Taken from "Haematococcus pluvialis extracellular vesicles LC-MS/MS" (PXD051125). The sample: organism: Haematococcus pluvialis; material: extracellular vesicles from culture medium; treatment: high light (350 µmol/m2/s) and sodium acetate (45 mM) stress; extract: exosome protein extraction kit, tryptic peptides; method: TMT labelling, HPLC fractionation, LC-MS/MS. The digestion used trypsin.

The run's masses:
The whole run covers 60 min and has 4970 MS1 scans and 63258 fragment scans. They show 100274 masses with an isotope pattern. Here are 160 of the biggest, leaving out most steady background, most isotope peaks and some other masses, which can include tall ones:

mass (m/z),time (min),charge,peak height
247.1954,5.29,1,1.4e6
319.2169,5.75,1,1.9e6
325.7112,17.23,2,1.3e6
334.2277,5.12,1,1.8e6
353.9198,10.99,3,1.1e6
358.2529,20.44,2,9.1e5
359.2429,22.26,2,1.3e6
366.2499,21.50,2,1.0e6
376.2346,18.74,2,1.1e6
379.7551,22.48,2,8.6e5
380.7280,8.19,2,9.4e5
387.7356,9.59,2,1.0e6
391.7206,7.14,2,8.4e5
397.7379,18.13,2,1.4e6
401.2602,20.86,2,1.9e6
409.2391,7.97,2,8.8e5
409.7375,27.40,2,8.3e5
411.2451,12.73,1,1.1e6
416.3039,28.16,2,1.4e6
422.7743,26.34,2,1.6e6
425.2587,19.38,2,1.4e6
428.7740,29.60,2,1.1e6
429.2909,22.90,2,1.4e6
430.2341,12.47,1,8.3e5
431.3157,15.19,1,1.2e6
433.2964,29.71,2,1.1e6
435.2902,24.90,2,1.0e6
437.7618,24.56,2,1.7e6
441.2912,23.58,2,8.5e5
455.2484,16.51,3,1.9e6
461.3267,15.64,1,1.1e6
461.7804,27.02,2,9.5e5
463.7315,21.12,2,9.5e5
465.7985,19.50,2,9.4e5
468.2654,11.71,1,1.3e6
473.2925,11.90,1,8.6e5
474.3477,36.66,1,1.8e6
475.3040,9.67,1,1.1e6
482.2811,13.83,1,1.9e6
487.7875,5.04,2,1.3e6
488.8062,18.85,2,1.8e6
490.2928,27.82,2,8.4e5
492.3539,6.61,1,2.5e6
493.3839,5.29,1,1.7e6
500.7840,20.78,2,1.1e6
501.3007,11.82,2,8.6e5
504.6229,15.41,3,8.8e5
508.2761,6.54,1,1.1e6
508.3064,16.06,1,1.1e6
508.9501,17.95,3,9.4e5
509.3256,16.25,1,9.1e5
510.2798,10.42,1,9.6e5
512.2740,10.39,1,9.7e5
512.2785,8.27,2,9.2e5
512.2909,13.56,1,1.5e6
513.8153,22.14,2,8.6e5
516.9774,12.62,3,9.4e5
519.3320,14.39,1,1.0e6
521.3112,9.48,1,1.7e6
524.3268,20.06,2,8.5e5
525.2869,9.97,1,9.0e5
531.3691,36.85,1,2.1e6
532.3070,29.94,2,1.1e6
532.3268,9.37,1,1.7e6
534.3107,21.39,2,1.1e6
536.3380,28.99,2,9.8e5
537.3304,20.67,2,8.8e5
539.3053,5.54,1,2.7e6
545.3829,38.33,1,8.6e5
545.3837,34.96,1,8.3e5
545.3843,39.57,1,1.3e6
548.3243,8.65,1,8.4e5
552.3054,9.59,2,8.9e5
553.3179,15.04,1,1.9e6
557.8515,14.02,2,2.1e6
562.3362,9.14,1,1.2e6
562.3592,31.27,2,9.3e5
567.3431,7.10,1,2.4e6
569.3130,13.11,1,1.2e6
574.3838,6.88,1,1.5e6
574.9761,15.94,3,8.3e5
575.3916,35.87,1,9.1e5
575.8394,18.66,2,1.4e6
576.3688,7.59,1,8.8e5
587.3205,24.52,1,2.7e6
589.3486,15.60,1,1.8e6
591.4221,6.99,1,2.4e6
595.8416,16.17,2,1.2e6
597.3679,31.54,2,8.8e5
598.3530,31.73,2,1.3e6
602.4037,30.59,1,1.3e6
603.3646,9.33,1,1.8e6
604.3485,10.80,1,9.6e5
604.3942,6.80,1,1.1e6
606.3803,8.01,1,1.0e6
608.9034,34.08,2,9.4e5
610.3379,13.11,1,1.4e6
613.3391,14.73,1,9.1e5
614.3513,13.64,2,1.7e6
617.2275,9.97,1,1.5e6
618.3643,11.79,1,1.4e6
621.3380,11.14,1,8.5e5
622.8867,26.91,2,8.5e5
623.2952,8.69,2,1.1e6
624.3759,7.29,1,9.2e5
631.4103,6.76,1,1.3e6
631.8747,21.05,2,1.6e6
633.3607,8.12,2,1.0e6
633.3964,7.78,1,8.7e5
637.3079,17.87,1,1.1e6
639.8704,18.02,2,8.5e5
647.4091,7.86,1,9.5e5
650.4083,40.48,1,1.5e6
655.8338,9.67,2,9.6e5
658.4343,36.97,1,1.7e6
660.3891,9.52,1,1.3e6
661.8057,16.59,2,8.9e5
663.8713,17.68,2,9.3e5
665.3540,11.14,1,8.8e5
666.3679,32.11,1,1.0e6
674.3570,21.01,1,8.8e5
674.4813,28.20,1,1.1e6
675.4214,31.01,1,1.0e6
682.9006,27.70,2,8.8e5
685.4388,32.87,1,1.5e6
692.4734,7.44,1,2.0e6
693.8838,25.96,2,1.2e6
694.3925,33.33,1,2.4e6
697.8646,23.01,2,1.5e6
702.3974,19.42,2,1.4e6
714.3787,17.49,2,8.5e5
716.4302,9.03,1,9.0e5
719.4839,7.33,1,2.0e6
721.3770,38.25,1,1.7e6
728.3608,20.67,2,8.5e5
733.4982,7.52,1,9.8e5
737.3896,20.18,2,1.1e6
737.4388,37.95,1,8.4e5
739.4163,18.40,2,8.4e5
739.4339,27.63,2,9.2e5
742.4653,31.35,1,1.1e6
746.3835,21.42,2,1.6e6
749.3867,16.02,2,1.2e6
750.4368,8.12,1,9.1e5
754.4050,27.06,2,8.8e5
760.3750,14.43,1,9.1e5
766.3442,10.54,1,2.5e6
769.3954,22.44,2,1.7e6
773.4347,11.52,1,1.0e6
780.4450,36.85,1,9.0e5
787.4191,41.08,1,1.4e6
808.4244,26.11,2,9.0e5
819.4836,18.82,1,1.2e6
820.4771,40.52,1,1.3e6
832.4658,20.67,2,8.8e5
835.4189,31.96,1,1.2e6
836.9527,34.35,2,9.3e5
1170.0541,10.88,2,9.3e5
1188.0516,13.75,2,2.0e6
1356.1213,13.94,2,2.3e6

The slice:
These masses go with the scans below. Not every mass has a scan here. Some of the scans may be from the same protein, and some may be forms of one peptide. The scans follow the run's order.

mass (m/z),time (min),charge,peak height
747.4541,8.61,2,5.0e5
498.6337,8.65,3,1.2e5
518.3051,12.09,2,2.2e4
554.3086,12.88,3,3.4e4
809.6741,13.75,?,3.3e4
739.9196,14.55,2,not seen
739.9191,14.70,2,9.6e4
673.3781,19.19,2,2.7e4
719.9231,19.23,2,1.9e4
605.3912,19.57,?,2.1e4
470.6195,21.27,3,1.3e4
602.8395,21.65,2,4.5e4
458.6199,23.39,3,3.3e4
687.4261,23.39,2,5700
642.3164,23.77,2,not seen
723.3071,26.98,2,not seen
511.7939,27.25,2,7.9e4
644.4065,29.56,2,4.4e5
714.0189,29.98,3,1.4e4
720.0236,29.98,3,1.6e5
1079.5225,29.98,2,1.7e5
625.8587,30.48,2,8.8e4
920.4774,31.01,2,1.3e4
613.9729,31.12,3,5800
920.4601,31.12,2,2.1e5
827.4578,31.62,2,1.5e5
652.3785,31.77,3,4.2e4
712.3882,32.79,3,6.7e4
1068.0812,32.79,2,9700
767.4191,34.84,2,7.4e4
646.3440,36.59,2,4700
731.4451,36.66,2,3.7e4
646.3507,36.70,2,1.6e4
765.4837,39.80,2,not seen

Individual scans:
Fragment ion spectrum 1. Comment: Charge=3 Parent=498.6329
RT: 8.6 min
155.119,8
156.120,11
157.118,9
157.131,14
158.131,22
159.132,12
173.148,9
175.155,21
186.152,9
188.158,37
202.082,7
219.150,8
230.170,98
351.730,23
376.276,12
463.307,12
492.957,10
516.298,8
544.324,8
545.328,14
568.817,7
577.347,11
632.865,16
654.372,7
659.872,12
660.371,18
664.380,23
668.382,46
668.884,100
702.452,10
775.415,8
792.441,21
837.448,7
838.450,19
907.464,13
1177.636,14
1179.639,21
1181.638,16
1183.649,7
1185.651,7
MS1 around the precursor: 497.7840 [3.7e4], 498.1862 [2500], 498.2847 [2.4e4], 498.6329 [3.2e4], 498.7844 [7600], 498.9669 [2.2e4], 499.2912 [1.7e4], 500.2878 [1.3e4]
ID: (+229.16)-K(+229.16)DQSNSK(+229.16), 0.99
From: Small ribosomal subunit protein uS2c (rps2, A0A2K9YRY2, Haematococcus lacustris)
Explained peaks: 230.170 [cleaved tag] | 351.730 [b2^2] | 664.380 [y4] | 792.441 [y5] | 907.464 [y6] | 463.307 [y2] | 376.276 [y1] | 577.347 [y3] | 702.452 [b2] | 492.957 [precursor-NH3^3] | 775.415 [y5-NH3] | 516.298 [b5^2]

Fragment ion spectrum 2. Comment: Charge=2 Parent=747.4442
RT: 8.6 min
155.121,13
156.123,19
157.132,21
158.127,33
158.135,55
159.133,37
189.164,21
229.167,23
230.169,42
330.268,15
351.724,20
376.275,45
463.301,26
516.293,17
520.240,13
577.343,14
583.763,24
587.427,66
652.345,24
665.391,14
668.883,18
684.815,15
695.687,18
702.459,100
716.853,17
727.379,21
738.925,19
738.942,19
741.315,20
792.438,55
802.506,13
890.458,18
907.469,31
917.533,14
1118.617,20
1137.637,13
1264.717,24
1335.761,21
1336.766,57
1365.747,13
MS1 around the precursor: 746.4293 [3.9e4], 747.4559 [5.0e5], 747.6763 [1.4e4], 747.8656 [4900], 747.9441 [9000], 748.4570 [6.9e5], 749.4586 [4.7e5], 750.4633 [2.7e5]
Same neutral mass as scan 1, in a different charge state and at about the same time. Shared peaks include that scan's b2, b5^2, y1, y2, y3, y5 and y6.
ID: (+229.16)-K(+229.16)DQSNSK(+229.16), 0.90
From: Small ribosomal subunit protein uS2c (rps2, A0A2K9YRY2, Haematococcus lacustris)
Explained peaks: 702.459 [b2] | 587.427 [b1] | 792.438 [y5] | 376.275 [y1] | 230.169 [cleaved tag] | 907.469 [y6] | 463.301 [y2] | 1118.617 [b6] | 738.942 [precursor-NH3^2] | 890.458 [y6-NH3] | 516.293 [b5^2] | 577.343 [y3] | 917.533 [b4] | 802.506 [a3]

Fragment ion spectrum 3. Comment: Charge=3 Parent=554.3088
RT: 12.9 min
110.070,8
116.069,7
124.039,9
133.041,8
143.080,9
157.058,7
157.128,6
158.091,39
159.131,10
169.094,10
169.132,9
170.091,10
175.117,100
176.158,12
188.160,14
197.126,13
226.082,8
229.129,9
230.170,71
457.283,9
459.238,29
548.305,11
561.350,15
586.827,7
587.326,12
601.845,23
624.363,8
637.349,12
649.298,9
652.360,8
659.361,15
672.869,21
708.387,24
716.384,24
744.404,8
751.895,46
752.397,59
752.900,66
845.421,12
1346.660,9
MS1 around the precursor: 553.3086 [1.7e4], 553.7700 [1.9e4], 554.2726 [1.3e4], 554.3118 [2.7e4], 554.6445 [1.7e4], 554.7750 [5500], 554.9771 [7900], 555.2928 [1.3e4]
ID: (+229.16)-NDK(+229.16)PVC(+57.02)TAAAR, 0.99
From: MI domain-containing protein (HaLaN_05162, A0A699YKB9, Haematococcus lacustris)
Explained peaks: 175.117 [y1] | 230.170 [cleaved tag] | 158.091 [y1-NH3] | 459.238 [b2] | 708.387 [b9^2] | 601.845 [y9^2] | 672.869 [b8^2] | 659.361 [y10^2] | 197.126 [int. PV] | 845.421 [y8] | 637.349 [b7^2] | 548.305 [precursor-H2O^3] | 649.298 [y6] | 169.132 [int. PV-CO] | 143.080 [int. AA] | 229.129 [y2-NH3] | 457.283 [b4^2] | 133.041 [immonium C(cam)] | 586.827 [b6^2]

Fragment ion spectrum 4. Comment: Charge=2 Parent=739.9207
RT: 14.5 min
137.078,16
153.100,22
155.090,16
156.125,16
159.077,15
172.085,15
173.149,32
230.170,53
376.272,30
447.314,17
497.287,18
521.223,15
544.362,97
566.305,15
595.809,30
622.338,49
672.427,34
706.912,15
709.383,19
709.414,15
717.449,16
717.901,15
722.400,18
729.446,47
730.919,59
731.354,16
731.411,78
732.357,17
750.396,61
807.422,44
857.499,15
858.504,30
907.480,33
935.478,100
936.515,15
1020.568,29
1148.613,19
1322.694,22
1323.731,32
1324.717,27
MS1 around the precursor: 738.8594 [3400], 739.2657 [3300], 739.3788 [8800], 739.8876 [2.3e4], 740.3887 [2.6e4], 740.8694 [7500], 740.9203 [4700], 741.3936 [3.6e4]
ID: (+229.16)-TQYQGQPAK(+229.16), 0.99
From: WW domain-containing protein (HaLaN_09667, A0A699YU26, Haematococcus lacustris)
Explained peaks: 935.478 [b6] | 544.362 [y3] | 731.411 [precursor-NH3^2] | 750.396 [b4] | 730.919 [precursor-H2O^2] | 230.170 [cleaved tag] | 622.338 [b3] | 729.446 [y5] | 807.422 [b5] | 672.427 [y4] | 907.480 [a6] | 376.272 [y1] | 1020.568 [y7] | 1148.613 [y8] | 722.400 [a4] | 447.314 [y2] | 566.305 [y8-NH3^2] | 857.499 [y6]

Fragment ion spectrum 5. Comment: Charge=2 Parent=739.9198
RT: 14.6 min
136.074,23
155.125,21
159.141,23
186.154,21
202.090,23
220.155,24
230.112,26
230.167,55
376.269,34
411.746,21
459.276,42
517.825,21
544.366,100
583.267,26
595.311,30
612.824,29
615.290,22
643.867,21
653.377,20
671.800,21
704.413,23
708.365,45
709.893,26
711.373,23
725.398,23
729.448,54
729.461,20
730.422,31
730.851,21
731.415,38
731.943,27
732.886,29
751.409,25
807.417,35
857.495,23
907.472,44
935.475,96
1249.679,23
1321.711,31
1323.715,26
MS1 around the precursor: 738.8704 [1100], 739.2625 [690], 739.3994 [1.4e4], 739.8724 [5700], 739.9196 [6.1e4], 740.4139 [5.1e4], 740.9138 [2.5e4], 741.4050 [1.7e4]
The same precursor as scan 4 and at about the same time. Recurring here: scan 4's b5, b6, y1, y3, y5 and y6.
ID: (+229.16)-TQYQGQPAK(+229.16), 0.99
From: WW domain-containing protein (HaLaN_09667, A0A699YU26, Haematococcus lacustris)
Explained peaks: 544.366 [y3] | 935.475 [b6] | 230.167 [cleaved tag] | 729.448 [y5] | 459.276 [b2] | 731.415 [precursor-NH3^2] | 807.417 [b5] | 376.269 [y1] | 136.074 [immonium Y] | 857.495 [y6]

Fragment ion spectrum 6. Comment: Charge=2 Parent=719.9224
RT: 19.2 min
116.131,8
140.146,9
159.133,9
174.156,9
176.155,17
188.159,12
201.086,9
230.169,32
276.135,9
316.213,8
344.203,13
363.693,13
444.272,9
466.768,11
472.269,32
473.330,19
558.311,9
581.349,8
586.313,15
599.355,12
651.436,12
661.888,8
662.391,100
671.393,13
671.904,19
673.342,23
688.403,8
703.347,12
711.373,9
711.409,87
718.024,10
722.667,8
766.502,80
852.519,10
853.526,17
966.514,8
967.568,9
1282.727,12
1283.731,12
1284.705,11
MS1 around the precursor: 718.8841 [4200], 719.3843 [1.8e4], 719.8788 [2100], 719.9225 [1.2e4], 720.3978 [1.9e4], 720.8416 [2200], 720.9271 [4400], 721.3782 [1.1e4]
ID: (+229.16)-NQNSPPVK(+229.16)P, 0.98
From: Small ribosomal subunit protein uS2c (rps2, A0A2K9YRY2, Haematococcus lacustris)
Explained peaks: 662.391 [b8^2] | 711.409 [precursor-NH3^2] | 766.502 [y5] | 472.269 [b2] | 230.169 [cleaved tag] | 673.342 [b4] | 473.330 [y2] | 853.526 [y6] | 586.313 [b3] | 651.436 [y4-H2O] | 558.311 [a3] | 967.568 [y7] | 444.272 [a2] | 316.213 [a1] | 966.514 [b7]

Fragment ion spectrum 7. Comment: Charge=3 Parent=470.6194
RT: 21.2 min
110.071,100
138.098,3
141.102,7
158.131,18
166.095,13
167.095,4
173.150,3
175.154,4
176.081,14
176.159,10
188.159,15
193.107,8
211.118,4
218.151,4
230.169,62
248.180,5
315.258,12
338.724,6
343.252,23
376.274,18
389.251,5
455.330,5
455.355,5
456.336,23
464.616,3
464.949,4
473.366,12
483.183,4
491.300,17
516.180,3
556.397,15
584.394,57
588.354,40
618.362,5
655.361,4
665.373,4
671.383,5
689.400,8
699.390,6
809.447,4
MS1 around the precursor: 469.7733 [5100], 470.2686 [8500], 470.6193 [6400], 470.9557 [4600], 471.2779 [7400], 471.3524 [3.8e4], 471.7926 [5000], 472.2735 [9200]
ID: (+229.16)-ILQHTPDK(+229.16), 0.95
From: Cation-transporting ATPase (HaLaN_04829, A0A699YPE5, Haematococcus lacustris)
Explained peaks: 110.071 [immonium H] | 230.169 [cleaved tag] | 584.394 [b3] | 588.354 [y3] | 456.336 [b2] | 343.252 [b1] | 376.274 [y1] | 491.300 [y2] | 556.397 [a3] | 315.258 [a1] | 689.400 [y4] | 671.383 [y4-H2O] | 464.949 [precursor-NH3^3] | 464.616 [precursor-H2O^3]

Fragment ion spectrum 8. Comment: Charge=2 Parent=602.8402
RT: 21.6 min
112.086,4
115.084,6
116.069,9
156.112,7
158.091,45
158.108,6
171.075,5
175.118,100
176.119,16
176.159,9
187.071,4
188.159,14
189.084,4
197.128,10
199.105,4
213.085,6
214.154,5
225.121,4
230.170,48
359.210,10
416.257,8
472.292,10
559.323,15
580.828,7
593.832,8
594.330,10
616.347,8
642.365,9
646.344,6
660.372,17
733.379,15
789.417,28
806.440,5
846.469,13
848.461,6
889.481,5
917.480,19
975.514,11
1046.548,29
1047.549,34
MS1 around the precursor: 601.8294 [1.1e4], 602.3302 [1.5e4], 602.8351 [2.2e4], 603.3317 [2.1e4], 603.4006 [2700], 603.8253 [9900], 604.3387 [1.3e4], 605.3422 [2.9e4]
ID: (+229.16)-ELSTEQLR, 0.95
From: GrpE protein homolog (HaLaN_01407, A0A699YFU9, Haematococcus lacustris)
Explained peaks: 175.118 [y1] | 230.170 [cleaved tag] | 158.091 [y1-NH3] | 789.417 [b5] | 917.480 [b6] | 660.372 [b4] | 176.119 [y1 M+1] | 559.323 [b3] | 733.379 [y6] | 846.469 [y7] | 594.330 [precursor-NH3^2] | 472.292 [b2] | 359.210 [b1] | 642.365 [b4-H2O] | 593.832 [precursor-H2O^2] | 416.257 [y3] | 646.344 [y5] | 889.481 [a6] | 171.075 [int. ST-H2O] | 112.086 [immonium R-NH3] | 189.084 [int. ST]

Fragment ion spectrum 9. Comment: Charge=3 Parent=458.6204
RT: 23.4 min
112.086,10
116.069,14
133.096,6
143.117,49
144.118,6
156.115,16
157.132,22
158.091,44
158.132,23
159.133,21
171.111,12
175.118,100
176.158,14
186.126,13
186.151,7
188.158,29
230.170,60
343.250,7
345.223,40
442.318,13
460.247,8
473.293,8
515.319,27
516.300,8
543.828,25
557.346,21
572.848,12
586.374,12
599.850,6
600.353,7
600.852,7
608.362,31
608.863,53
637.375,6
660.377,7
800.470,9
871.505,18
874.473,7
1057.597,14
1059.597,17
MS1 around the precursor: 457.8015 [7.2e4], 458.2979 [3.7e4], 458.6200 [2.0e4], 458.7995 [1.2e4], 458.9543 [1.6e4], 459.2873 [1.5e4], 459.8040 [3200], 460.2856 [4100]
ID: (+229.16)-IVDK(+229.16)DGIR, 0.99
From: Proteasome subunit beta (HaLaN_12409, A0A699Z1Z8, Haematococcus lacustris)
Explained peaks: 175.118 [y1] | 230.170 [cleaved tag] | 158.091 [y1-NH3] | 345.223 [y3] | 515.319 [b5^2] | 543.828 [b6^2] | 557.346 [b3] | 442.318 [b2] | 112.086 [immonium R-NH3] | 800.470 [y5-NH3] | 516.300 [y7^2] | 460.247 [y4] | 343.250 [b1]

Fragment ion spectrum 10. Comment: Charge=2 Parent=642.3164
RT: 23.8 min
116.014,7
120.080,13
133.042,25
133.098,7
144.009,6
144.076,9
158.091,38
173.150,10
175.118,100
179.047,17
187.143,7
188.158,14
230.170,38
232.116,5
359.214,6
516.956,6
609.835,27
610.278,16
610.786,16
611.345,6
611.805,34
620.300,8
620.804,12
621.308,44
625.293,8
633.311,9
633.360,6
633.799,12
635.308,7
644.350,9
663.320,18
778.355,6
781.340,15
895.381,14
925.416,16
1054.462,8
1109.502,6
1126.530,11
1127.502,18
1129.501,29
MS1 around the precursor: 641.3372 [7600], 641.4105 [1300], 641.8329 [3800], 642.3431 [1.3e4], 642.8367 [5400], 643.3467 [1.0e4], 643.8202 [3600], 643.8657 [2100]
ID: (+229.16)-EFDC(+57.02)NLTR, 0.85
From: IQ motif and ubiquitin-like domain-containing protein (HaLaN_29096, A0A6A0AC02, Haematococcus lacustris)
Explained peaks: 175.118 [y1] | 621.308 [b3] | 158.091 [y1-NH3] | 230.170 [cleaved tag] | 133.042 [immonium C(cam)] | 663.320 [y5] | 925.416 [y7] | 781.340 [b4] | 895.381 [b5] | 120.080 [immonium F] | 633.799 [precursor-NH3^2] | 633.311 [precursor-H2O^2] | 778.355 [y6] | 1109.502 [b7] | 359.214 [b1]

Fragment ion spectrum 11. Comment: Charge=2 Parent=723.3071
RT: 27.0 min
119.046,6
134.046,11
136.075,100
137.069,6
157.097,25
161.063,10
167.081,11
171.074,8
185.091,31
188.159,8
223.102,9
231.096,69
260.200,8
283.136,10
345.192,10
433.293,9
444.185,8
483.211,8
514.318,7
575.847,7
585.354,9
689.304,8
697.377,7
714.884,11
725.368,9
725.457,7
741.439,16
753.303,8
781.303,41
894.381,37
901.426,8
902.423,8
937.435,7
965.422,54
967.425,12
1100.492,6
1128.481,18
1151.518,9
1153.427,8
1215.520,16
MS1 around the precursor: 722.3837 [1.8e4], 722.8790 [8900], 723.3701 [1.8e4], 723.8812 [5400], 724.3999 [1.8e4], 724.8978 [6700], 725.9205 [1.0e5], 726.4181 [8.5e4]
ID: (+229.16)-DC(+57.02)M(+15.99)ELAYSPD, 0.99
From: Uncharacterized protein (HaLaN_03678, A0A699YL27, Haematococcus lacustris)
Explained peaks: 136.075 [immonium Y] | 231.096 [y2] | 965.422 [b6] | 781.303 [b4] | 894.381 [b5] | 185.091 [int. SP] | 157.097 [int. SP-CO] | 1128.481 [b7] | 1215.520 [b8] | 167.081 [int. SP-H2O] | 134.046 [y1] | 345.192 [b1] | 1151.518 [b8-CH4SO] | 902.423 [b6-CH4SO M+1] | 753.303 [a4] | 901.426 [b6-CH4SO] | 1100.492 [a7]

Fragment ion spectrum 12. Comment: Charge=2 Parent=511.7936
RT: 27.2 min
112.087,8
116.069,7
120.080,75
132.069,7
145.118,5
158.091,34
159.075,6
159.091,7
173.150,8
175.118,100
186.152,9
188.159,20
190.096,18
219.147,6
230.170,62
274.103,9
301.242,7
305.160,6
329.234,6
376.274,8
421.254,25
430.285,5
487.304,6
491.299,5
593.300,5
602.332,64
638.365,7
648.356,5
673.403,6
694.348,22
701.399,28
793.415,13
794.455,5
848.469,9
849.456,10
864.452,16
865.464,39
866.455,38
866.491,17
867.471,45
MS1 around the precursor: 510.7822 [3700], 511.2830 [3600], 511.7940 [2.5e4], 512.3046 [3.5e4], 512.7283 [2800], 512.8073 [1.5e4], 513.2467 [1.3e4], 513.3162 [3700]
ID: (+229.16)-VTGDVFR, 0.99
From: Transmembrane 9 superfamily member (HaLaN_16292, A0A699ZC85, Haematococcus lacustris)
Explained peaks: 175.118 [y1] | 120.080 [immonium F] | 602.332 [b4] | 230.170 [cleaved tag] | 158.091 [y1-NH3] | 701.399 [b5] | 421.254 [y3] | 694.348 [y6] | 274.103 [int. TGD] | 848.469 [b6] | 112.087 [immonium R-NH3] | 301.242 [a1] | 487.304 [b3] | 305.160 [y2-NH3] | 329.234 [b1] | 159.075 [int. TG] | 673.403 [a5] | 593.300 [y5] | 430.285 [b2]

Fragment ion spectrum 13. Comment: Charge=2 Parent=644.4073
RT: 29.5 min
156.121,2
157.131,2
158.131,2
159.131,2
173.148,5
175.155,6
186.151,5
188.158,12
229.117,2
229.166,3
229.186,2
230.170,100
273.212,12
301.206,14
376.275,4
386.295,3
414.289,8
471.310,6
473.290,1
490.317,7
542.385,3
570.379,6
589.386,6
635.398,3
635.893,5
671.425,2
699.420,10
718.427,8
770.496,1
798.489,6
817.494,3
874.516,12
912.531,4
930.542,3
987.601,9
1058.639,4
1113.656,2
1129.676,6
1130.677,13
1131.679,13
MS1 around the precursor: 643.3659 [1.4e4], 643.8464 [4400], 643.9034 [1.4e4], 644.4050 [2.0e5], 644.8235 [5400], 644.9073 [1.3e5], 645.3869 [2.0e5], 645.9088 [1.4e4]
ID: (+229.16)-ALGVEVNK(+229.16), 0.99
From: 60S ribosomal protein L21-1 (HaLaN_21192, A0A699ZXY8, Haematococcus lacustris)
Explained peaks: 230.170 [cleaved tag] | 301.206 [b1] | 273.212 [a1] | 874.516 [y6] | 699.420 [b5] | 987.601 [y7] | 718.427 [y4] | 414.289 [b2] | 490.317 [y2] | 589.386 [y3] | 570.379 [b4] | 798.489 [b6] | 471.310 [b3] | 635.893 [precursor-NH3^2] | 912.531 [b7] | 376.275 [y1] | 542.385 [a4] | 817.494 [y5] | 635.398 [precursor-H2O^2] | 386.295 [a2] | 671.425 [a5] | 229.117 [int. VE] | 770.496 [a6] | 473.290 [y2-NH3]

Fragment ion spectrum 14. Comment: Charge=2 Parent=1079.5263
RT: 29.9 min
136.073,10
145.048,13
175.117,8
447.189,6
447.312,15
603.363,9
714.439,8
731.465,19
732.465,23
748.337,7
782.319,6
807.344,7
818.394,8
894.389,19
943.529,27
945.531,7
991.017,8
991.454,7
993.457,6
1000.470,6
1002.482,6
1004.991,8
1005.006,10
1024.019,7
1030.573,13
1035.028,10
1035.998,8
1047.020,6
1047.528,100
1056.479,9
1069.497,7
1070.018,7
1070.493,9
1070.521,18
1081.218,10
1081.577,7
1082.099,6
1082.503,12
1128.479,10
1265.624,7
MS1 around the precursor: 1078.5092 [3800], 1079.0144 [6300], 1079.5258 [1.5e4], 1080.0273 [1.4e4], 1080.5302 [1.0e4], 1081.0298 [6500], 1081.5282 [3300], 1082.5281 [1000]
Against scan 11, the neutral mass is about 712.44 Da heavier. Shared peaks include that scan's b5 and b7. Shifted by that mass: scan 11's y2 to 943.529 (y7 here).
ID: (+229.16)-DC(+57.02)M(+15.99)ELAYSPDNAVAK(+229.16), 0.90
From: Uncharacterized protein (HaLaN_03678, A0A699YL27, Haematococcus lacustris)
Explained peaks: 1047.528 [precursor-CH4SO^2] | 943.529 [y7] | 731.465 [y5] | 894.389 [b5] | 1070.521 [precursor-H2O^2] | 447.312 [y2] | 1030.573 [y8] | 136.073 [immonium Y] | 1128.479 [b7] | 714.439 [y5-NH3]

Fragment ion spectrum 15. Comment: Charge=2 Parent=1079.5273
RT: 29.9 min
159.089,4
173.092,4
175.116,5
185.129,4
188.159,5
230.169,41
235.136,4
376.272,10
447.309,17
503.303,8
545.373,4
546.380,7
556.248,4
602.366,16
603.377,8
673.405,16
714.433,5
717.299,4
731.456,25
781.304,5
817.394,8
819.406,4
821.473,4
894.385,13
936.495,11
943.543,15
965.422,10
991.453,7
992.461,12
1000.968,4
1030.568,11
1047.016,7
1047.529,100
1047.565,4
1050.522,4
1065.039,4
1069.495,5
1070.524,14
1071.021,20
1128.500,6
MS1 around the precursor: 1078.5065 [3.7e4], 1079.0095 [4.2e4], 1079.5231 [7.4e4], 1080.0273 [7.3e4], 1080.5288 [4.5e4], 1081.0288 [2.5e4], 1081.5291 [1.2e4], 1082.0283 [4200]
Same precursor as scan 14 and at about the same time. Shared peaks include scan 14's b5, b7, y2, y5, y7 and y8.
ID: (+229.16)-DC(+57.02)M(+15.99)ELAYSPDNAVAK(+229.16), 0.99
From: Uncharacterized protein (HaLaN_03678, A0A699YL27, Haematococcus lacustris)
Explained peaks: 1047.529 [precursor-CH4SO^2] | 230.169 [cleaved tag] | 731.456 [y5] | 1071.021 [precursor-NH3^2] | 447.309 [y2] | 943.543 [y7] | 1070.524 [precursor-H2O^2] | 894.385 [b5] | 1030.568 [y8] | 376.272 [y1] | 965.422 [b6] | 546.380 [y3] | 1128.500 [b7] | 781.304 [b4] | 714.433 [y5-NH3] | 717.299 [b4-CH4SO]

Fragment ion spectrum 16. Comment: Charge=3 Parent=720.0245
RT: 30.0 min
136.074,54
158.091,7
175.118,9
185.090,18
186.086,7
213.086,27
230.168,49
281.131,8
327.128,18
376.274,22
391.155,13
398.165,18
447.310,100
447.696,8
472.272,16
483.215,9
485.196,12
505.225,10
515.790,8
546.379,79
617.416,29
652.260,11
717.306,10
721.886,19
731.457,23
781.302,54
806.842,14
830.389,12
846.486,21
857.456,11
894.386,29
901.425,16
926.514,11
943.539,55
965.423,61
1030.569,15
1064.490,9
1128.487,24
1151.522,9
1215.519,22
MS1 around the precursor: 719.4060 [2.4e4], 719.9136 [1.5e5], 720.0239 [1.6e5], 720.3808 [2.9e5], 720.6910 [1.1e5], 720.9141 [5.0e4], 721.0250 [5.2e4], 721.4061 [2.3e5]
Same neutral mass as scan 15, in a different charge state and at about the same time. The peaks in common include that scan's b6, b7, y1, y2, y3, y5, y7 and y8.
ID: (+229.16)-DC(+57.02)M(+15.99)ELAYSPDNAVAK(+229.16), 0.99
From: Uncharacterized protein (HaLaN_03678, A0A699YL27, Haematococcus lacustris)
Explained peaks: 447.310 [y2] | 546.379 [y3] | 965.423 [b6] | 943.539 [y7] | 781.302 [b4] | 136.074 [immonium Y] | 230.168 [cleaved tag] | 894.386 [b5] | 617.416 [y4] | 213.086 [int. PD] | 1128.487 [b7] | 731.457 [y5] | 376.274 [y1] | 1215.519 [b8] | 846.486 [y6] | 185.090 [int. SP] | 327.128 [int. PDN] | 398.165 [int. PDNA] | 901.425 [b6-CH4SO] | 472.272 [y7^2] | 1030.569 [y8] | 830.389 [b5-CH4SO] | 652.260 [b3] | 926.514 [y7-NH3] | 717.306 [b4-CH4SO] | 505.225 [b2] | 1151.522 [b8-CH4SO] | 1064.490 [b7-CH4SO] | 515.790 [y8^2] | 186.086 [int. NA] | 158.091 [int. NA-CO]

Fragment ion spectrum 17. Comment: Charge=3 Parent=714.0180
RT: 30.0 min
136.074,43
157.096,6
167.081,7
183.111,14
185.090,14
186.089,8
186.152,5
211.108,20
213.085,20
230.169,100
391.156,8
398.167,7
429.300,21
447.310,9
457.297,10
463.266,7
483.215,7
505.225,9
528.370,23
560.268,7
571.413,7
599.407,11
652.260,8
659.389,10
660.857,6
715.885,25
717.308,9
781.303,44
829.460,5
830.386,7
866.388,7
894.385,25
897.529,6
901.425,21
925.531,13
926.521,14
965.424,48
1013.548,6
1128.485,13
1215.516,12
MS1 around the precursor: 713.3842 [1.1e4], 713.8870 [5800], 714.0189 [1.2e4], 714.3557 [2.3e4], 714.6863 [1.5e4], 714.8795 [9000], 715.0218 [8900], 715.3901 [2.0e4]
ID: no reliable match

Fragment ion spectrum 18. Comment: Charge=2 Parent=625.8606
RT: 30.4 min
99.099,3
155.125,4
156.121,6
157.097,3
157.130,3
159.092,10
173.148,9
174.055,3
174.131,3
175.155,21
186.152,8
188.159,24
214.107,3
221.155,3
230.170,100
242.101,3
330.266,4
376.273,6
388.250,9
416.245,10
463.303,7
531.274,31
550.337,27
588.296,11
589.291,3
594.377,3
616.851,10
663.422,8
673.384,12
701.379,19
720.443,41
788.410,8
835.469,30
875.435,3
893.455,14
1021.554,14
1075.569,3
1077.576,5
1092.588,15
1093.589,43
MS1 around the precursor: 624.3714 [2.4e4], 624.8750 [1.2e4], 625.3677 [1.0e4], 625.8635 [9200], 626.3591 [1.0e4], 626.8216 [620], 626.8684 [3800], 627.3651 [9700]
ID: (+229.16)-WDGISSK(+229.16), 0.99
From: Small ribosomal subunit protein uS2c (rps2, A0A2K9YRY2, Haematococcus lacustris)
Explained peaks: 230.170 [cleaved tag] | 720.443 [y5] | 531.274 [b2] | 835.469 [y6] | 550.337 [y3] | 701.379 [b4] | 673.384 [a4] | 588.296 [b3] | 616.851 [precursor-H2O^2] | 416.245 [b1] | 159.092 [immonium W] | 388.250 [a1] | 663.422 [y4] | 788.410 [b5] | 463.303 [y2] | 376.273 [y1] | 875.435 [b6]

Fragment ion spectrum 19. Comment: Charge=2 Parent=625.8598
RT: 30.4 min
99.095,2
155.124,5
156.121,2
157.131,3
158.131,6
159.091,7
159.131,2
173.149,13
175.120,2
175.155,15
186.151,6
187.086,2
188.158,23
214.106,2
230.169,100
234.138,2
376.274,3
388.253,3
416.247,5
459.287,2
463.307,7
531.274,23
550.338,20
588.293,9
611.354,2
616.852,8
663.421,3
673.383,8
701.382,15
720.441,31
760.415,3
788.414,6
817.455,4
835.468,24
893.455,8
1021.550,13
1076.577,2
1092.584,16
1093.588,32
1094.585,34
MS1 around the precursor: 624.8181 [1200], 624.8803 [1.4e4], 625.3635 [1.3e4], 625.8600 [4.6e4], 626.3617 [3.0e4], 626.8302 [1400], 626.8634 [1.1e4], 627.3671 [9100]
The same precursor as scan 18 and at about the same time. Shared peaks include scan 18's b4, b5, y1, y2, y3, y4, y5 and y6.
ID: (+229.16)-WDGISSK(+229.16), 0.99
From: Small ribosomal subunit protein uS2c (rps2, A0A2K9YRY2, Haematococcus lacustris)
Explained peaks: 230.169 [cleaved tag] | 720.441 [y5] | 835.468 [y6] | 531.274 [b2] | 550.338 [y3] | 701.382 [b4] | 588.293 [b3] | 673.383 [a4] | 616.852 [precursor-H2O^2] | 463.307 [y2] | 159.091 [immonium W] | 788.414 [b5] | 416.247 [b1] | 817.455 [y6-H2O] | 388.253 [a1] | 376.274 [y1] | 663.421 [y4] | 760.415 [a5]

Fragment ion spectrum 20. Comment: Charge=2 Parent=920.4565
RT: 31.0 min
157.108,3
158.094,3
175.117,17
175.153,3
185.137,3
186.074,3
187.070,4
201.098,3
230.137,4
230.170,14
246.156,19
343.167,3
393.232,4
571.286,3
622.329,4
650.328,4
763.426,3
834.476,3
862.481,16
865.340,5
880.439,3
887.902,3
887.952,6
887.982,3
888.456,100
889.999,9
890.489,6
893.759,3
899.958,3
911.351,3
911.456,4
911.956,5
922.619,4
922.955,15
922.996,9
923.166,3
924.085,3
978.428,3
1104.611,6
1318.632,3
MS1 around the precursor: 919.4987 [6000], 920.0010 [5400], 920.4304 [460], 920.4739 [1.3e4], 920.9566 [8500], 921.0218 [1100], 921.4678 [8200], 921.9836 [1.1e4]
ID: (+229.16)-YEQLVIEGGNM(+15.99)DAR, 0.99
From: Transmembrane 9 superfamily member (HaLaN_16292, A0A699ZC85, Haematococcus lacustris)
Explained peaks: 888.456 [precursor-CH4SO^2] | 246.156 [y2] | 175.117 [y1] | 862.481 [b5] | 230.170 [cleaved tag] | 1104.611 [b7] | 911.956 [precursor-NH3^2] | 865.340 [y8] | 650.328 [b3] | 393.232 [b1] | 622.329 [a3] | 911.456 [precursor-H2O^2] | 1318.632 [y12] | 763.426 [b4] | 978.428 [y9] | 158.094 [y1-NH3] | 157.108 [y1-H2O] | 343.167 [y3-H2O]

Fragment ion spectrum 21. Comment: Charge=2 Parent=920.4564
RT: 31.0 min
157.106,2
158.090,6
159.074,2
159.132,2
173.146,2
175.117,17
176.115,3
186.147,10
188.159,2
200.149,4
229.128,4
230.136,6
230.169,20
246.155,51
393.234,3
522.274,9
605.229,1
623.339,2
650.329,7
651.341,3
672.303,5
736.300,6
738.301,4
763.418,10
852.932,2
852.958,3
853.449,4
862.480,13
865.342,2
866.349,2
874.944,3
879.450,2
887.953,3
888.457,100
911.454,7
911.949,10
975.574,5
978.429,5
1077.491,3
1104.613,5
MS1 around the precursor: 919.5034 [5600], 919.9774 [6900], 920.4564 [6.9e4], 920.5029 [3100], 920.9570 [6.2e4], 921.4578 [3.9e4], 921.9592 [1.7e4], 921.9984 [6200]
Same precursor as scan 20 and at about the same time. The peaks in common include scan 20's b3, b4, b5, b7, y1, y2, y8 and y9.
ID: (+229.16)-YEQLVIEGGNM(+15.99)DAR, 0.99
From: Transmembrane 9 superfamily member (HaLaN_16292, A0A699ZC85, Haematococcus lacustris)
Explained peaks: 888.457 [precursor-CH4SO^2] | 246.155 [y2] | 230.169 [cleaved tag] | 175.117 [y1] | 862.480 [b5] | 763.418 [b4] | 911.949 [precursor-NH3^2] | 522.274 [b2] | 911.454 [precursor-H2O^2] | 650.329 [b3] | 158.090 [y1-NH3] | 736.300 [y7] | 1104.613 [b7] | 978.429 [y9] | 975.574 [b6] | 672.303 [y7-CH4SO] | 229.128 [y2-NH3] | 1077.491 [y10] | 393.234 [b1] | 866.349 [y8 M+1] | 865.342 [y8] | 157.106 [y1-H2O] | 605.229 [y5-NH3]

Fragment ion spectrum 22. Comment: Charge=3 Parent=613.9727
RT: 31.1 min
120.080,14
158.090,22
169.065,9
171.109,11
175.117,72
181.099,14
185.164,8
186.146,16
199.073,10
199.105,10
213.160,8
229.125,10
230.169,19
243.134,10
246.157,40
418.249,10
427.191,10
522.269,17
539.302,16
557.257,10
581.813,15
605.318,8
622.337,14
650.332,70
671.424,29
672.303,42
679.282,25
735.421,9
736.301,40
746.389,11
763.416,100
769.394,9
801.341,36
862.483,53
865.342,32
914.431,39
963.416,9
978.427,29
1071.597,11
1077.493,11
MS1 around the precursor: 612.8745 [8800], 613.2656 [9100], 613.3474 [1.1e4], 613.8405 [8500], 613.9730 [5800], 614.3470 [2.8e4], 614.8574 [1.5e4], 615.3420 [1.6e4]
Same neutral mass as scan 21, at another charge and at about the same time. The peaks in common include scan 21's b4, b5, y1, y2, y7, y8, y9 and y10.
ID: (+229.16)-YEQLVIEGGNM(+15.99)DAR, 0.99
From: Transmembrane 9 superfamily member (HaLaN_16292, A0A699ZC85, Haematococcus lacustris)
Explained peaks: 763.416 [b4] | 175.117 [y1] | 650.332 [b3] | 862.483 [b5] | 672.303 [y7-CH4SO] | 246.157 [y2] | 736.301 [y7] | 914.431 [y9-CH4SO] | 801.341 [y8-CH4SO] | 865.342 [y8] | 978.427 [y9] | 679.282 [y6] | 158.090 [y1-NH3] | 230.169 [cleaved tag] | 522.269 [b2] | 622.337 [a3] | 746.389 [b4-NH3] | 1077.493 [y10] | 243.134 [int. IE] | 229.125 [y2-NH3] | 735.421 [a4] | 185.164 [int. LV-CO] | 213.160 [int. LV]

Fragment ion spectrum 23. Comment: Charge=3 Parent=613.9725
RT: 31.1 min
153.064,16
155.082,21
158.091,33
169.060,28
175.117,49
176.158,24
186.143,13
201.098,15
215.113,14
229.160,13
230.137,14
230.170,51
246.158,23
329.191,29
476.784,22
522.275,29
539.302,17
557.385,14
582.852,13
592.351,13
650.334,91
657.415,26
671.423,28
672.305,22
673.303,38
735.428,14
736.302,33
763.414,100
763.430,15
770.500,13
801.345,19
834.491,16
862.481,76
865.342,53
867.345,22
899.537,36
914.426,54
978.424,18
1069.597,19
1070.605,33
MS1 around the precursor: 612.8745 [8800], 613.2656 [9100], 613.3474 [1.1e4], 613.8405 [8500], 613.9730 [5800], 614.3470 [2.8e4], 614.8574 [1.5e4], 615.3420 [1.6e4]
The same precursor as scan 22 and at about the same time. The peaks in common include that scan's b3, b4, b5, y1, y2, y7, y8 and y9.
ID: (+229.16)-YEQLVIEGGNM(+15.99)DAR, 0.99
From: Transmembrane 9 superfamily member (HaLaN_16292, A0A699ZC85, Haematococcus lacustris)
Explained peaks: 763.414 [b4] | 650.334 [b3] | 862.481 [b5] | 914.426 [y9-CH4SO] | 865.342 [y8] | 230.170 [cleaved tag] | 175.117 [y1] | 158.091 [y1-NH3] | 736.302 [y7] | 522.275 [b2] | 246.158 [y2] | 672.305 [y7-CH4SO] | 801.345 [y8-CH4SO] | 978.424 [y9] | 834.491 [a5]

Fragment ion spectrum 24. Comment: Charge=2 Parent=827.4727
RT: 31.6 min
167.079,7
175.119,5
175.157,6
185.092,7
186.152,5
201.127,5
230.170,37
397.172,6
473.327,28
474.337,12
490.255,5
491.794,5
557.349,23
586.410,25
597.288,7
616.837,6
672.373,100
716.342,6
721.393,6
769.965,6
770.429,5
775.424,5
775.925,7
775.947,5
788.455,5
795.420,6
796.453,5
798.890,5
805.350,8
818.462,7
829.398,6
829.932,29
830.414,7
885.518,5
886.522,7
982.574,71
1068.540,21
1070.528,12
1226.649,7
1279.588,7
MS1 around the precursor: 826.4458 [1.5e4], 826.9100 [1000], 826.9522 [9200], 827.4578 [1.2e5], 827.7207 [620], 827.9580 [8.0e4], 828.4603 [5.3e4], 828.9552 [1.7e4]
ID: (+229.16)-VVEDPPSDIPK(+229.16), 0.99
From: GCK domain-containing protein (HaLaN_22812, A0A6A0A418, Haematococcus lacustris)
Explained peaks: 672.373 [b4] | 982.574 [y7] | 230.170 [cleaved tag] | 473.327 [y2] | 586.410 [y3] | 557.349 [b3] | 1068.540 [b8] | 185.092 [int. PS] | 818.462 [precursor-H2O^2] | 1226.649 [y9] | 397.172 [int. DPPS] | 491.794 [y7^2] | 885.518 [y6]

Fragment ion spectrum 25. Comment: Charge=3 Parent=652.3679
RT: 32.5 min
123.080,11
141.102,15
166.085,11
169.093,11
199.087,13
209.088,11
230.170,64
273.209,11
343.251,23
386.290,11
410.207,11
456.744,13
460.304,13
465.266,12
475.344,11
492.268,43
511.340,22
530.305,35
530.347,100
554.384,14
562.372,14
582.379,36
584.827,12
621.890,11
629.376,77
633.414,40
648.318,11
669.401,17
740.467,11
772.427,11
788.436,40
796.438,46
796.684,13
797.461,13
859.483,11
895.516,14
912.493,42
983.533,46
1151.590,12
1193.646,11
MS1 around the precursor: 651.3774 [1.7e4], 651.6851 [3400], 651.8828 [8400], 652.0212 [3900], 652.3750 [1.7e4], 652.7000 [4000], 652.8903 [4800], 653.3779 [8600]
ID: (+229.16)-AAASVPADALAEEPGK(+229.16), 0.99
From: GrpE protein homolog (HaLaN_01407, A0A699YFU9, Haematococcus lacustris)
Explained peaks: 530.347 [y3] | 629.376 [b5] | 230.170 [cleaved tag] | 983.533 [b9] | 912.493 [b8] | 788.436 [y5] | 530.305 [b4] | 797.461 [b7] | 859.483 [y6] | 273.209 [a1]

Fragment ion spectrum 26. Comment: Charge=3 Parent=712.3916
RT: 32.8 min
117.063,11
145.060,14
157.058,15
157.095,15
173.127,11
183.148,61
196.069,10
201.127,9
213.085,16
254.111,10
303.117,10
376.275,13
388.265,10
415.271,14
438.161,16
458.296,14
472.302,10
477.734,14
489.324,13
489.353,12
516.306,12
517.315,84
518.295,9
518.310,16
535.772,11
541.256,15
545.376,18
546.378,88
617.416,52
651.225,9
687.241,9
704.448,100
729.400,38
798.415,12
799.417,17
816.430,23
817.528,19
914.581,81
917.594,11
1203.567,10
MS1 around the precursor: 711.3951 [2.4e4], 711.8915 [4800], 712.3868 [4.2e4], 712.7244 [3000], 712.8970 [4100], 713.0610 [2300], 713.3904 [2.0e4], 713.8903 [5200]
ID: (+229.16)-STVPDSSSGSSPLSAGLK(+229.16), 0.99
From: Small ribosomal subunit protein uS2c (rps2, A0A2K9YRY2, Haematococcus lacustris)
Explained peaks: 704.448 [y5] | 546.378 [y3] | 517.315 [b3] | 914.581 [y7] | 617.416 [y4] | 729.400 [b5] | 816.430 [b6] | 817.528 [y6] | 213.085 [int. PD] | 145.060 [int. SG] | 376.275 [y1] | 489.324 [a3] | 798.415 [b6-H2O] | 489.353 [y2] | 1203.567 [b11-H2O]

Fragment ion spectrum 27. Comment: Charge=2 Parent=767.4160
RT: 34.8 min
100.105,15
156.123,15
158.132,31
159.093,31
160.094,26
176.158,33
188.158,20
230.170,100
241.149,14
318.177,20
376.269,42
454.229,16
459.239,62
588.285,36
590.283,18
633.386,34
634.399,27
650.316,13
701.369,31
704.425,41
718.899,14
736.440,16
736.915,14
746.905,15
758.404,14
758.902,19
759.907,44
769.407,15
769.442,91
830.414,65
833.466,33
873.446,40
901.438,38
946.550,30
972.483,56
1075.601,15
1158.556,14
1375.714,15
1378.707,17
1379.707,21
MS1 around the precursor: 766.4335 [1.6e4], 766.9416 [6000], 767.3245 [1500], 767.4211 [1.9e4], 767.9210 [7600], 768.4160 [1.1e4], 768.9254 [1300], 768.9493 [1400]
ID: (+229.16)-NDELEAAWK(+229.16), 0.99
From: Glucose-6-phosphate 1-dehydrogenase (HaLaN_06760, A0A699YPV1, Haematococcus lacustris)
Explained peaks: 230.170 [cleaved tag] | 830.414 [b5] | 459.239 [b2] | 972.483 [b7] | 376.269 [y1] | 704.425 [y4] | 873.446 [a6] | 901.438 [b6] | 588.285 [b3] | 633.386 [y3] | 833.466 [y5] | 159.093 [immonium W] | 701.369 [b4] | 946.550 [y6] | 758.902 [precursor-NH3^2] | 1075.601 [y7] | 758.404 [precursor-H2O^2] | 1158.556 [b8]

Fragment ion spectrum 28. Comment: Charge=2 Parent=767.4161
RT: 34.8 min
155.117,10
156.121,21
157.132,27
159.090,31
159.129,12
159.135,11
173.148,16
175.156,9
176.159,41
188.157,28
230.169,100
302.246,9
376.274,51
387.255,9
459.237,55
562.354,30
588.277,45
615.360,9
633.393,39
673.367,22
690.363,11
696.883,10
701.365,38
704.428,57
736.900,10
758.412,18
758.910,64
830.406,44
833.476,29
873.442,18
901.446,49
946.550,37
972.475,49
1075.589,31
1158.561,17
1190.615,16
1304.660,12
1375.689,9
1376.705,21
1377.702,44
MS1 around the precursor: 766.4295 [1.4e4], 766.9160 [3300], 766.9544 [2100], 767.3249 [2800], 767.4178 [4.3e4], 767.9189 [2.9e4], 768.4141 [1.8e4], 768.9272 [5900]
The same precursor as scan 27 and at about the same time. The peaks in common include that scan's b7, b8, y1, y3, y4, y5, y6 and y7.
ID: (+229.16)-NDELEAAWK(+229.16), 0.99
From: Glucose-6-phosphate 1-dehydrogenase (HaLaN_06760, A0A699YPV1, Haematococcus lacustris)
Explained peaks: 230.169 [cleaved tag] | 758.910 [precursor-NH3^2] | 704.428 [y4] | 459.237 [b2] | 376.274 [y1] | 901.446 [b6] | 972.475 [b7] | 588.277 [b3] | 830.406 [b5] | 633.393 [y3] | 701.365 [b4] | 946.550 [y6] | 1075.589 [y7] | 159.090 [immonium W] | 562.354 [y2] | 833.476 [y5] | 673.367 [a4] | 758.412 [precursor-H2O^2] | 1158.561 [b8] | 1190.615 [y8]

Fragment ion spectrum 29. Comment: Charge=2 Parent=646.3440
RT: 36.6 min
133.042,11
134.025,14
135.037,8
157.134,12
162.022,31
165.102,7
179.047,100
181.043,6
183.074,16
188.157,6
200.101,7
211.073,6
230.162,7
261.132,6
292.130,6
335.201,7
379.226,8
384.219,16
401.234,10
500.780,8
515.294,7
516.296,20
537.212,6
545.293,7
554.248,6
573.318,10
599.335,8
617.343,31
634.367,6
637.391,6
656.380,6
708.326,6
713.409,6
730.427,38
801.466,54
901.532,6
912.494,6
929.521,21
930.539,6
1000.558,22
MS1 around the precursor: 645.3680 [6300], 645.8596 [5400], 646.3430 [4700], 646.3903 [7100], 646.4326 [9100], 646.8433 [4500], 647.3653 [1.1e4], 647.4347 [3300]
ID: (+229.16)-SAQTLAQALC(+57.02), 0.99
From: TPR_REGION domain-containing protein (HaLaN_04447, A0A699YRC5, Haematococcus lacustris)
Explained peaks: 179.047 [y1] | 801.466 [b6] | 730.427 [b5] | 617.343 [b4] | 1000.558 [b8] | 929.521 [b7] | 516.296 [b3] | 133.042 [immonium C(cam)] | 599.335 [b4-H2O] | 200.101 [int. AQ] | 912.494 [b7-NH3] | 292.130 [y2] | 901.532 [a7]

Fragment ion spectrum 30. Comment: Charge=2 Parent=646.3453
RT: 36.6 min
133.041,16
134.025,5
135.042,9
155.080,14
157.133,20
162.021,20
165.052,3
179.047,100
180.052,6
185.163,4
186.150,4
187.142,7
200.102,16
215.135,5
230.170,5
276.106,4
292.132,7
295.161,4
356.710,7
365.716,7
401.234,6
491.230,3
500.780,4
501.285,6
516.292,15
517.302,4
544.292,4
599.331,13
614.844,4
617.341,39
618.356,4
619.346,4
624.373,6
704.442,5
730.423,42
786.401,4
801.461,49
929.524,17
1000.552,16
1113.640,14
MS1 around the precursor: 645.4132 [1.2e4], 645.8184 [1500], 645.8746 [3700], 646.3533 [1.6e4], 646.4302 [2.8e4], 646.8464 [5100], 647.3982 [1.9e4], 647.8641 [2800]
The same precursor as scan 29 and at about the same time. Shared peaks include scan 29's b3, b4, b5, b6, b7, b8, y1 and y2.
ID: (+229.16)-SAQTLAQALC(+57.02), 0.99
From: TPR_REGION domain-containing protein (HaLaN_04447, A0A699YRC5, Haematococcus lacustris)
Explained peaks: 179.047 [y1] | 801.461 [b6] | 730.423 [b5] | 617.341 [b4] | 929.524 [b7] | 133.041 [immonium C(cam)] | 200.102 [int. AQ] | 1000.552 [b8] | 516.292 [b3] | 1113.640 [b9] | 599.331 [b4-H2O] | 292.132 [y2] | 180.052 [y1 M+1] | 230.170 [cleaved tag] | 491.230 [y4]

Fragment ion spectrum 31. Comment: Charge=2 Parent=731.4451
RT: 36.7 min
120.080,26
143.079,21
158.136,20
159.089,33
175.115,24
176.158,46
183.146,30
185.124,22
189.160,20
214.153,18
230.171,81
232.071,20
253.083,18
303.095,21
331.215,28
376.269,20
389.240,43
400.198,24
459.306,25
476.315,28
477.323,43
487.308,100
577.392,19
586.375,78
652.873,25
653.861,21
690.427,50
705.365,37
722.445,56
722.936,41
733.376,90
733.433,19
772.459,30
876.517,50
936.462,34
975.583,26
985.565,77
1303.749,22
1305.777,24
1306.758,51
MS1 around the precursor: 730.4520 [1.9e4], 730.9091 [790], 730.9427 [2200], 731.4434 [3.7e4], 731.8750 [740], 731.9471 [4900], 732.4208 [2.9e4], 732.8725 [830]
ID: (+229.16)-TGVVWNVTK(+229.16), 0.99
From: 60S ribosomal protein L21-1 (HaLaN_21192, A0A699ZXY8, Haematococcus lacustris)
Explained peaks: 487.308 [b3] | 230.171 [cleaved tag] | 586.375 [b4] | 985.565 [b7] | 722.445 [precursor-H2O^2] | 690.427 [y4] | 876.517 [y5] | 477.323 [y2] | 722.936 [precursor-NH3^2] | 772.459 [b5] | 331.215 [b1] | 975.583 [y6] | 459.306 [a3] | 400.198 [int. VWN] | 376.269 [y1]

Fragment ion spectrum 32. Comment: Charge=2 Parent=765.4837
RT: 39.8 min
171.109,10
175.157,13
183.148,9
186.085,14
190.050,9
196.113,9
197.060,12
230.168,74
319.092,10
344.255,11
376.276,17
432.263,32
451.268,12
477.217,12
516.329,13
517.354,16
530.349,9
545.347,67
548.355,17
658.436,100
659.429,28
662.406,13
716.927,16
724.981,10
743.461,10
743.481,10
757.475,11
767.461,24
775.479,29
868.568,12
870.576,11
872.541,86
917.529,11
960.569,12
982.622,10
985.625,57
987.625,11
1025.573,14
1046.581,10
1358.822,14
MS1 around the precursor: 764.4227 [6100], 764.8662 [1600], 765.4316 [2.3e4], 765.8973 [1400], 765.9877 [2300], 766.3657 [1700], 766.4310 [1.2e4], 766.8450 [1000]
ID: (+229.16)-TTILPLNATK(+229.16), 0.99
From: Small ribosomal subunit protein uS2c (rps2, A0A2K9YRY2, Haematococcus lacustris)
Explained peaks: 658.436 [b4] | 872.541 [y6] | 230.168 [cleaved tag] | 545.347 [b3] | 985.625 [y7] | 432.263 [b2] | 775.479 [y5] | 548.355 [y3] | 376.276 [y1] | 517.354 [a3] | 662.406 [y4] | 868.568 [b6] | 757.475 [y5-H2O] | 982.622 [b7] | 530.349 [y3-H2O]

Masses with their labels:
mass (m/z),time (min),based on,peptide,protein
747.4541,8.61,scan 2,(+229.16)-K(+229.16)DQSNSK(+229.16),rps2
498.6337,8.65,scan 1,(+229.16)-K(+229.16)DQSNSK(+229.16),rps2
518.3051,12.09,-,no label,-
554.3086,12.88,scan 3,(+229.16)-NDK(+229.16)PVC(+57.02)TAAAR,MI domain-containing protein (A0A699YKB9)
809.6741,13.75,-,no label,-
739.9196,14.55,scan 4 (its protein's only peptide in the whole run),(+229.16)-TQYQGQPAK(+229.16),WW domain-containing protein (A0A699YU26) (rests on one peptide)
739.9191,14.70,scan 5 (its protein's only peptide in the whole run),(+229.16)-TQYQGQPAK(+229.16),WW domain-containing protein (A0A699YU26) (rests on one peptide)
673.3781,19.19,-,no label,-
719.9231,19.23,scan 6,(+229.16)-NQNSPPVK(+229.16)P,rps2
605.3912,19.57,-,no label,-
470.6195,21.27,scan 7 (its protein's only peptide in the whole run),(+229.16)-ILQHTPDK(+229.16),Cation-transporting ATPase (A0A699YPE5) (rests on one peptide)
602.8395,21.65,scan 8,(+229.16)-ELSTEQLR,GrpE protein homolog (A0A699YFU9)
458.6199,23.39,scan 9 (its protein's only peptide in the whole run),(+229.16)-IVDK(+229.16)DGIR,Proteasome subunit beta (A0A699Z1Z8) (rests on one peptide)
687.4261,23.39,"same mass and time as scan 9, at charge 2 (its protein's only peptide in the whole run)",(+229.16)-IVDK(+229.16)DGIR,Proteasome subunit beta (A0A699Z1Z8) (rests on one peptide)
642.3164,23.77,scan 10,(+229.16)-EFDC(+57.02)NLTR,IQ motif and ubiquitin-like domain-containing protein (A0A6A0AC02)
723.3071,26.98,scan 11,(+229.16)-DC(+57.02)M(+15.99)ELAYSPD,Uncharacterized protein (A0A699YL27)
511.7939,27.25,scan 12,(+229.16)-VTGDVFR,Transmembrane 9 superfamily member (A0A699ZC85)
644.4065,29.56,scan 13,(+229.16)-ALGVEVNK(+229.16),60S ribosomal protein L21-1 (A0A699ZXY8)
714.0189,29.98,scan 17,no label,-
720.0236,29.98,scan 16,(+229.16)-DC(+57.02)M(+15.99)ELAYSPDNAVAK(+229.16),Uncharacterized protein (A0A699YL27)
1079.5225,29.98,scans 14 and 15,(+229.16)-DC(+57.02)M(+15.99)ELAYSPDNAVAK(+229.16),Uncharacterized protein (A0A699YL27)
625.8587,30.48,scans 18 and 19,(+229.16)-WDGISSK(+229.16),rps2
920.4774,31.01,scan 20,(+229.16)-YEQLVIEGGNM(+15.99)DAR,Transmembrane 9 superfamily member (A0A699ZC85)
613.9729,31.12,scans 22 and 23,(+229.16)-YEQLVIEGGNM(+15.99)DAR,Transmembrane 9 superfamily member (A0A699ZC85)
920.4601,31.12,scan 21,(+229.16)-YEQLVIEGGNM(+15.99)DAR,Transmembrane 9 superfamily member (A0A699ZC85)
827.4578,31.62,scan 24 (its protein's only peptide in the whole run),(+229.16)-VVEDPPSDIPK(+229.16),GCK domain-containing protein (A0A6A0A418) (rests on one peptide)
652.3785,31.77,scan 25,(+229.16)-AAASVPADALAEEPGK(+229.16),GrpE protein homolog (A0A699YFU9)
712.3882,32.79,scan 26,(+229.16)-STVPDSSSGSSPLSAGLK(+229.16),rps2
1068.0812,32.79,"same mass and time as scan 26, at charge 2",(+229.16)-STVPDSSSGSSPLSAGLK(+229.16),rps2
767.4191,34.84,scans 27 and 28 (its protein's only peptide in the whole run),(+229.16)-NDELEAAWK(+229.16),Glucose-6-phosphate 1-dehydrogenase (A0A699YPV1) (rests on one peptide)
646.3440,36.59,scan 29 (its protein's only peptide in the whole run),(+229.16)-SAQTLAQALC(+57.02),TPR_REGION domain-containing protein (A0A699YRC5) (rests on one peptide)
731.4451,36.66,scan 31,(+229.16)-TGVVWNVTK(+229.16),60S ribosomal protein L21-1 (A0A699ZXY8)
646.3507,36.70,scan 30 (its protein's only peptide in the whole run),(+229.16)-SAQTLAQALC(+57.02),TPR_REGION domain-containing protein (A0A699YRC5) (rests on one peptide)
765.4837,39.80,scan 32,(+229.16)-TTILPLNATK(+229.16),rps2

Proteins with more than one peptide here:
- Scans 1, 2, 6, 18, 19, 26 and 32: 5 peptides of Small ribosomal subunit protein uS2c (rps2, A0A2K9YRY2, Haematococcus lacustris). These scans cover residues 306-321, 376-382, 495-504 and 1201-1218 of its 1495 residues.
- Scans 8 and 25: 2 peptides of GrpE protein homolog (HaLaN_01407, A0A699YFU9, Haematococcus lacustris). These scans cover residues 202-225 of its 308 residues.
- Scans 11, 14, 15 and 16: 2 peptides of Uncharacterized protein (HaLaN_03678, A0A699YL27, Haematococcus lacustris). These scans cover residues 12-26 of its 27 residues.
- Scans 12, 20, 21, 22 and 23: 2 peptides of Transmembrane 9 superfamily member (HaLaN_16292, A0A699ZC85, Haematococcus lacustris). These scans cover residues 257-270 and 278-284 of its 390 residues.
- Scans 13 and 31: 2 peptides of 60S ribosomal protein L21-1 (HaLaN_21192, A0A699ZXY8, Haematococcus lacustris). These scans cover residues 48-56 and 58-65 of its 114 residues.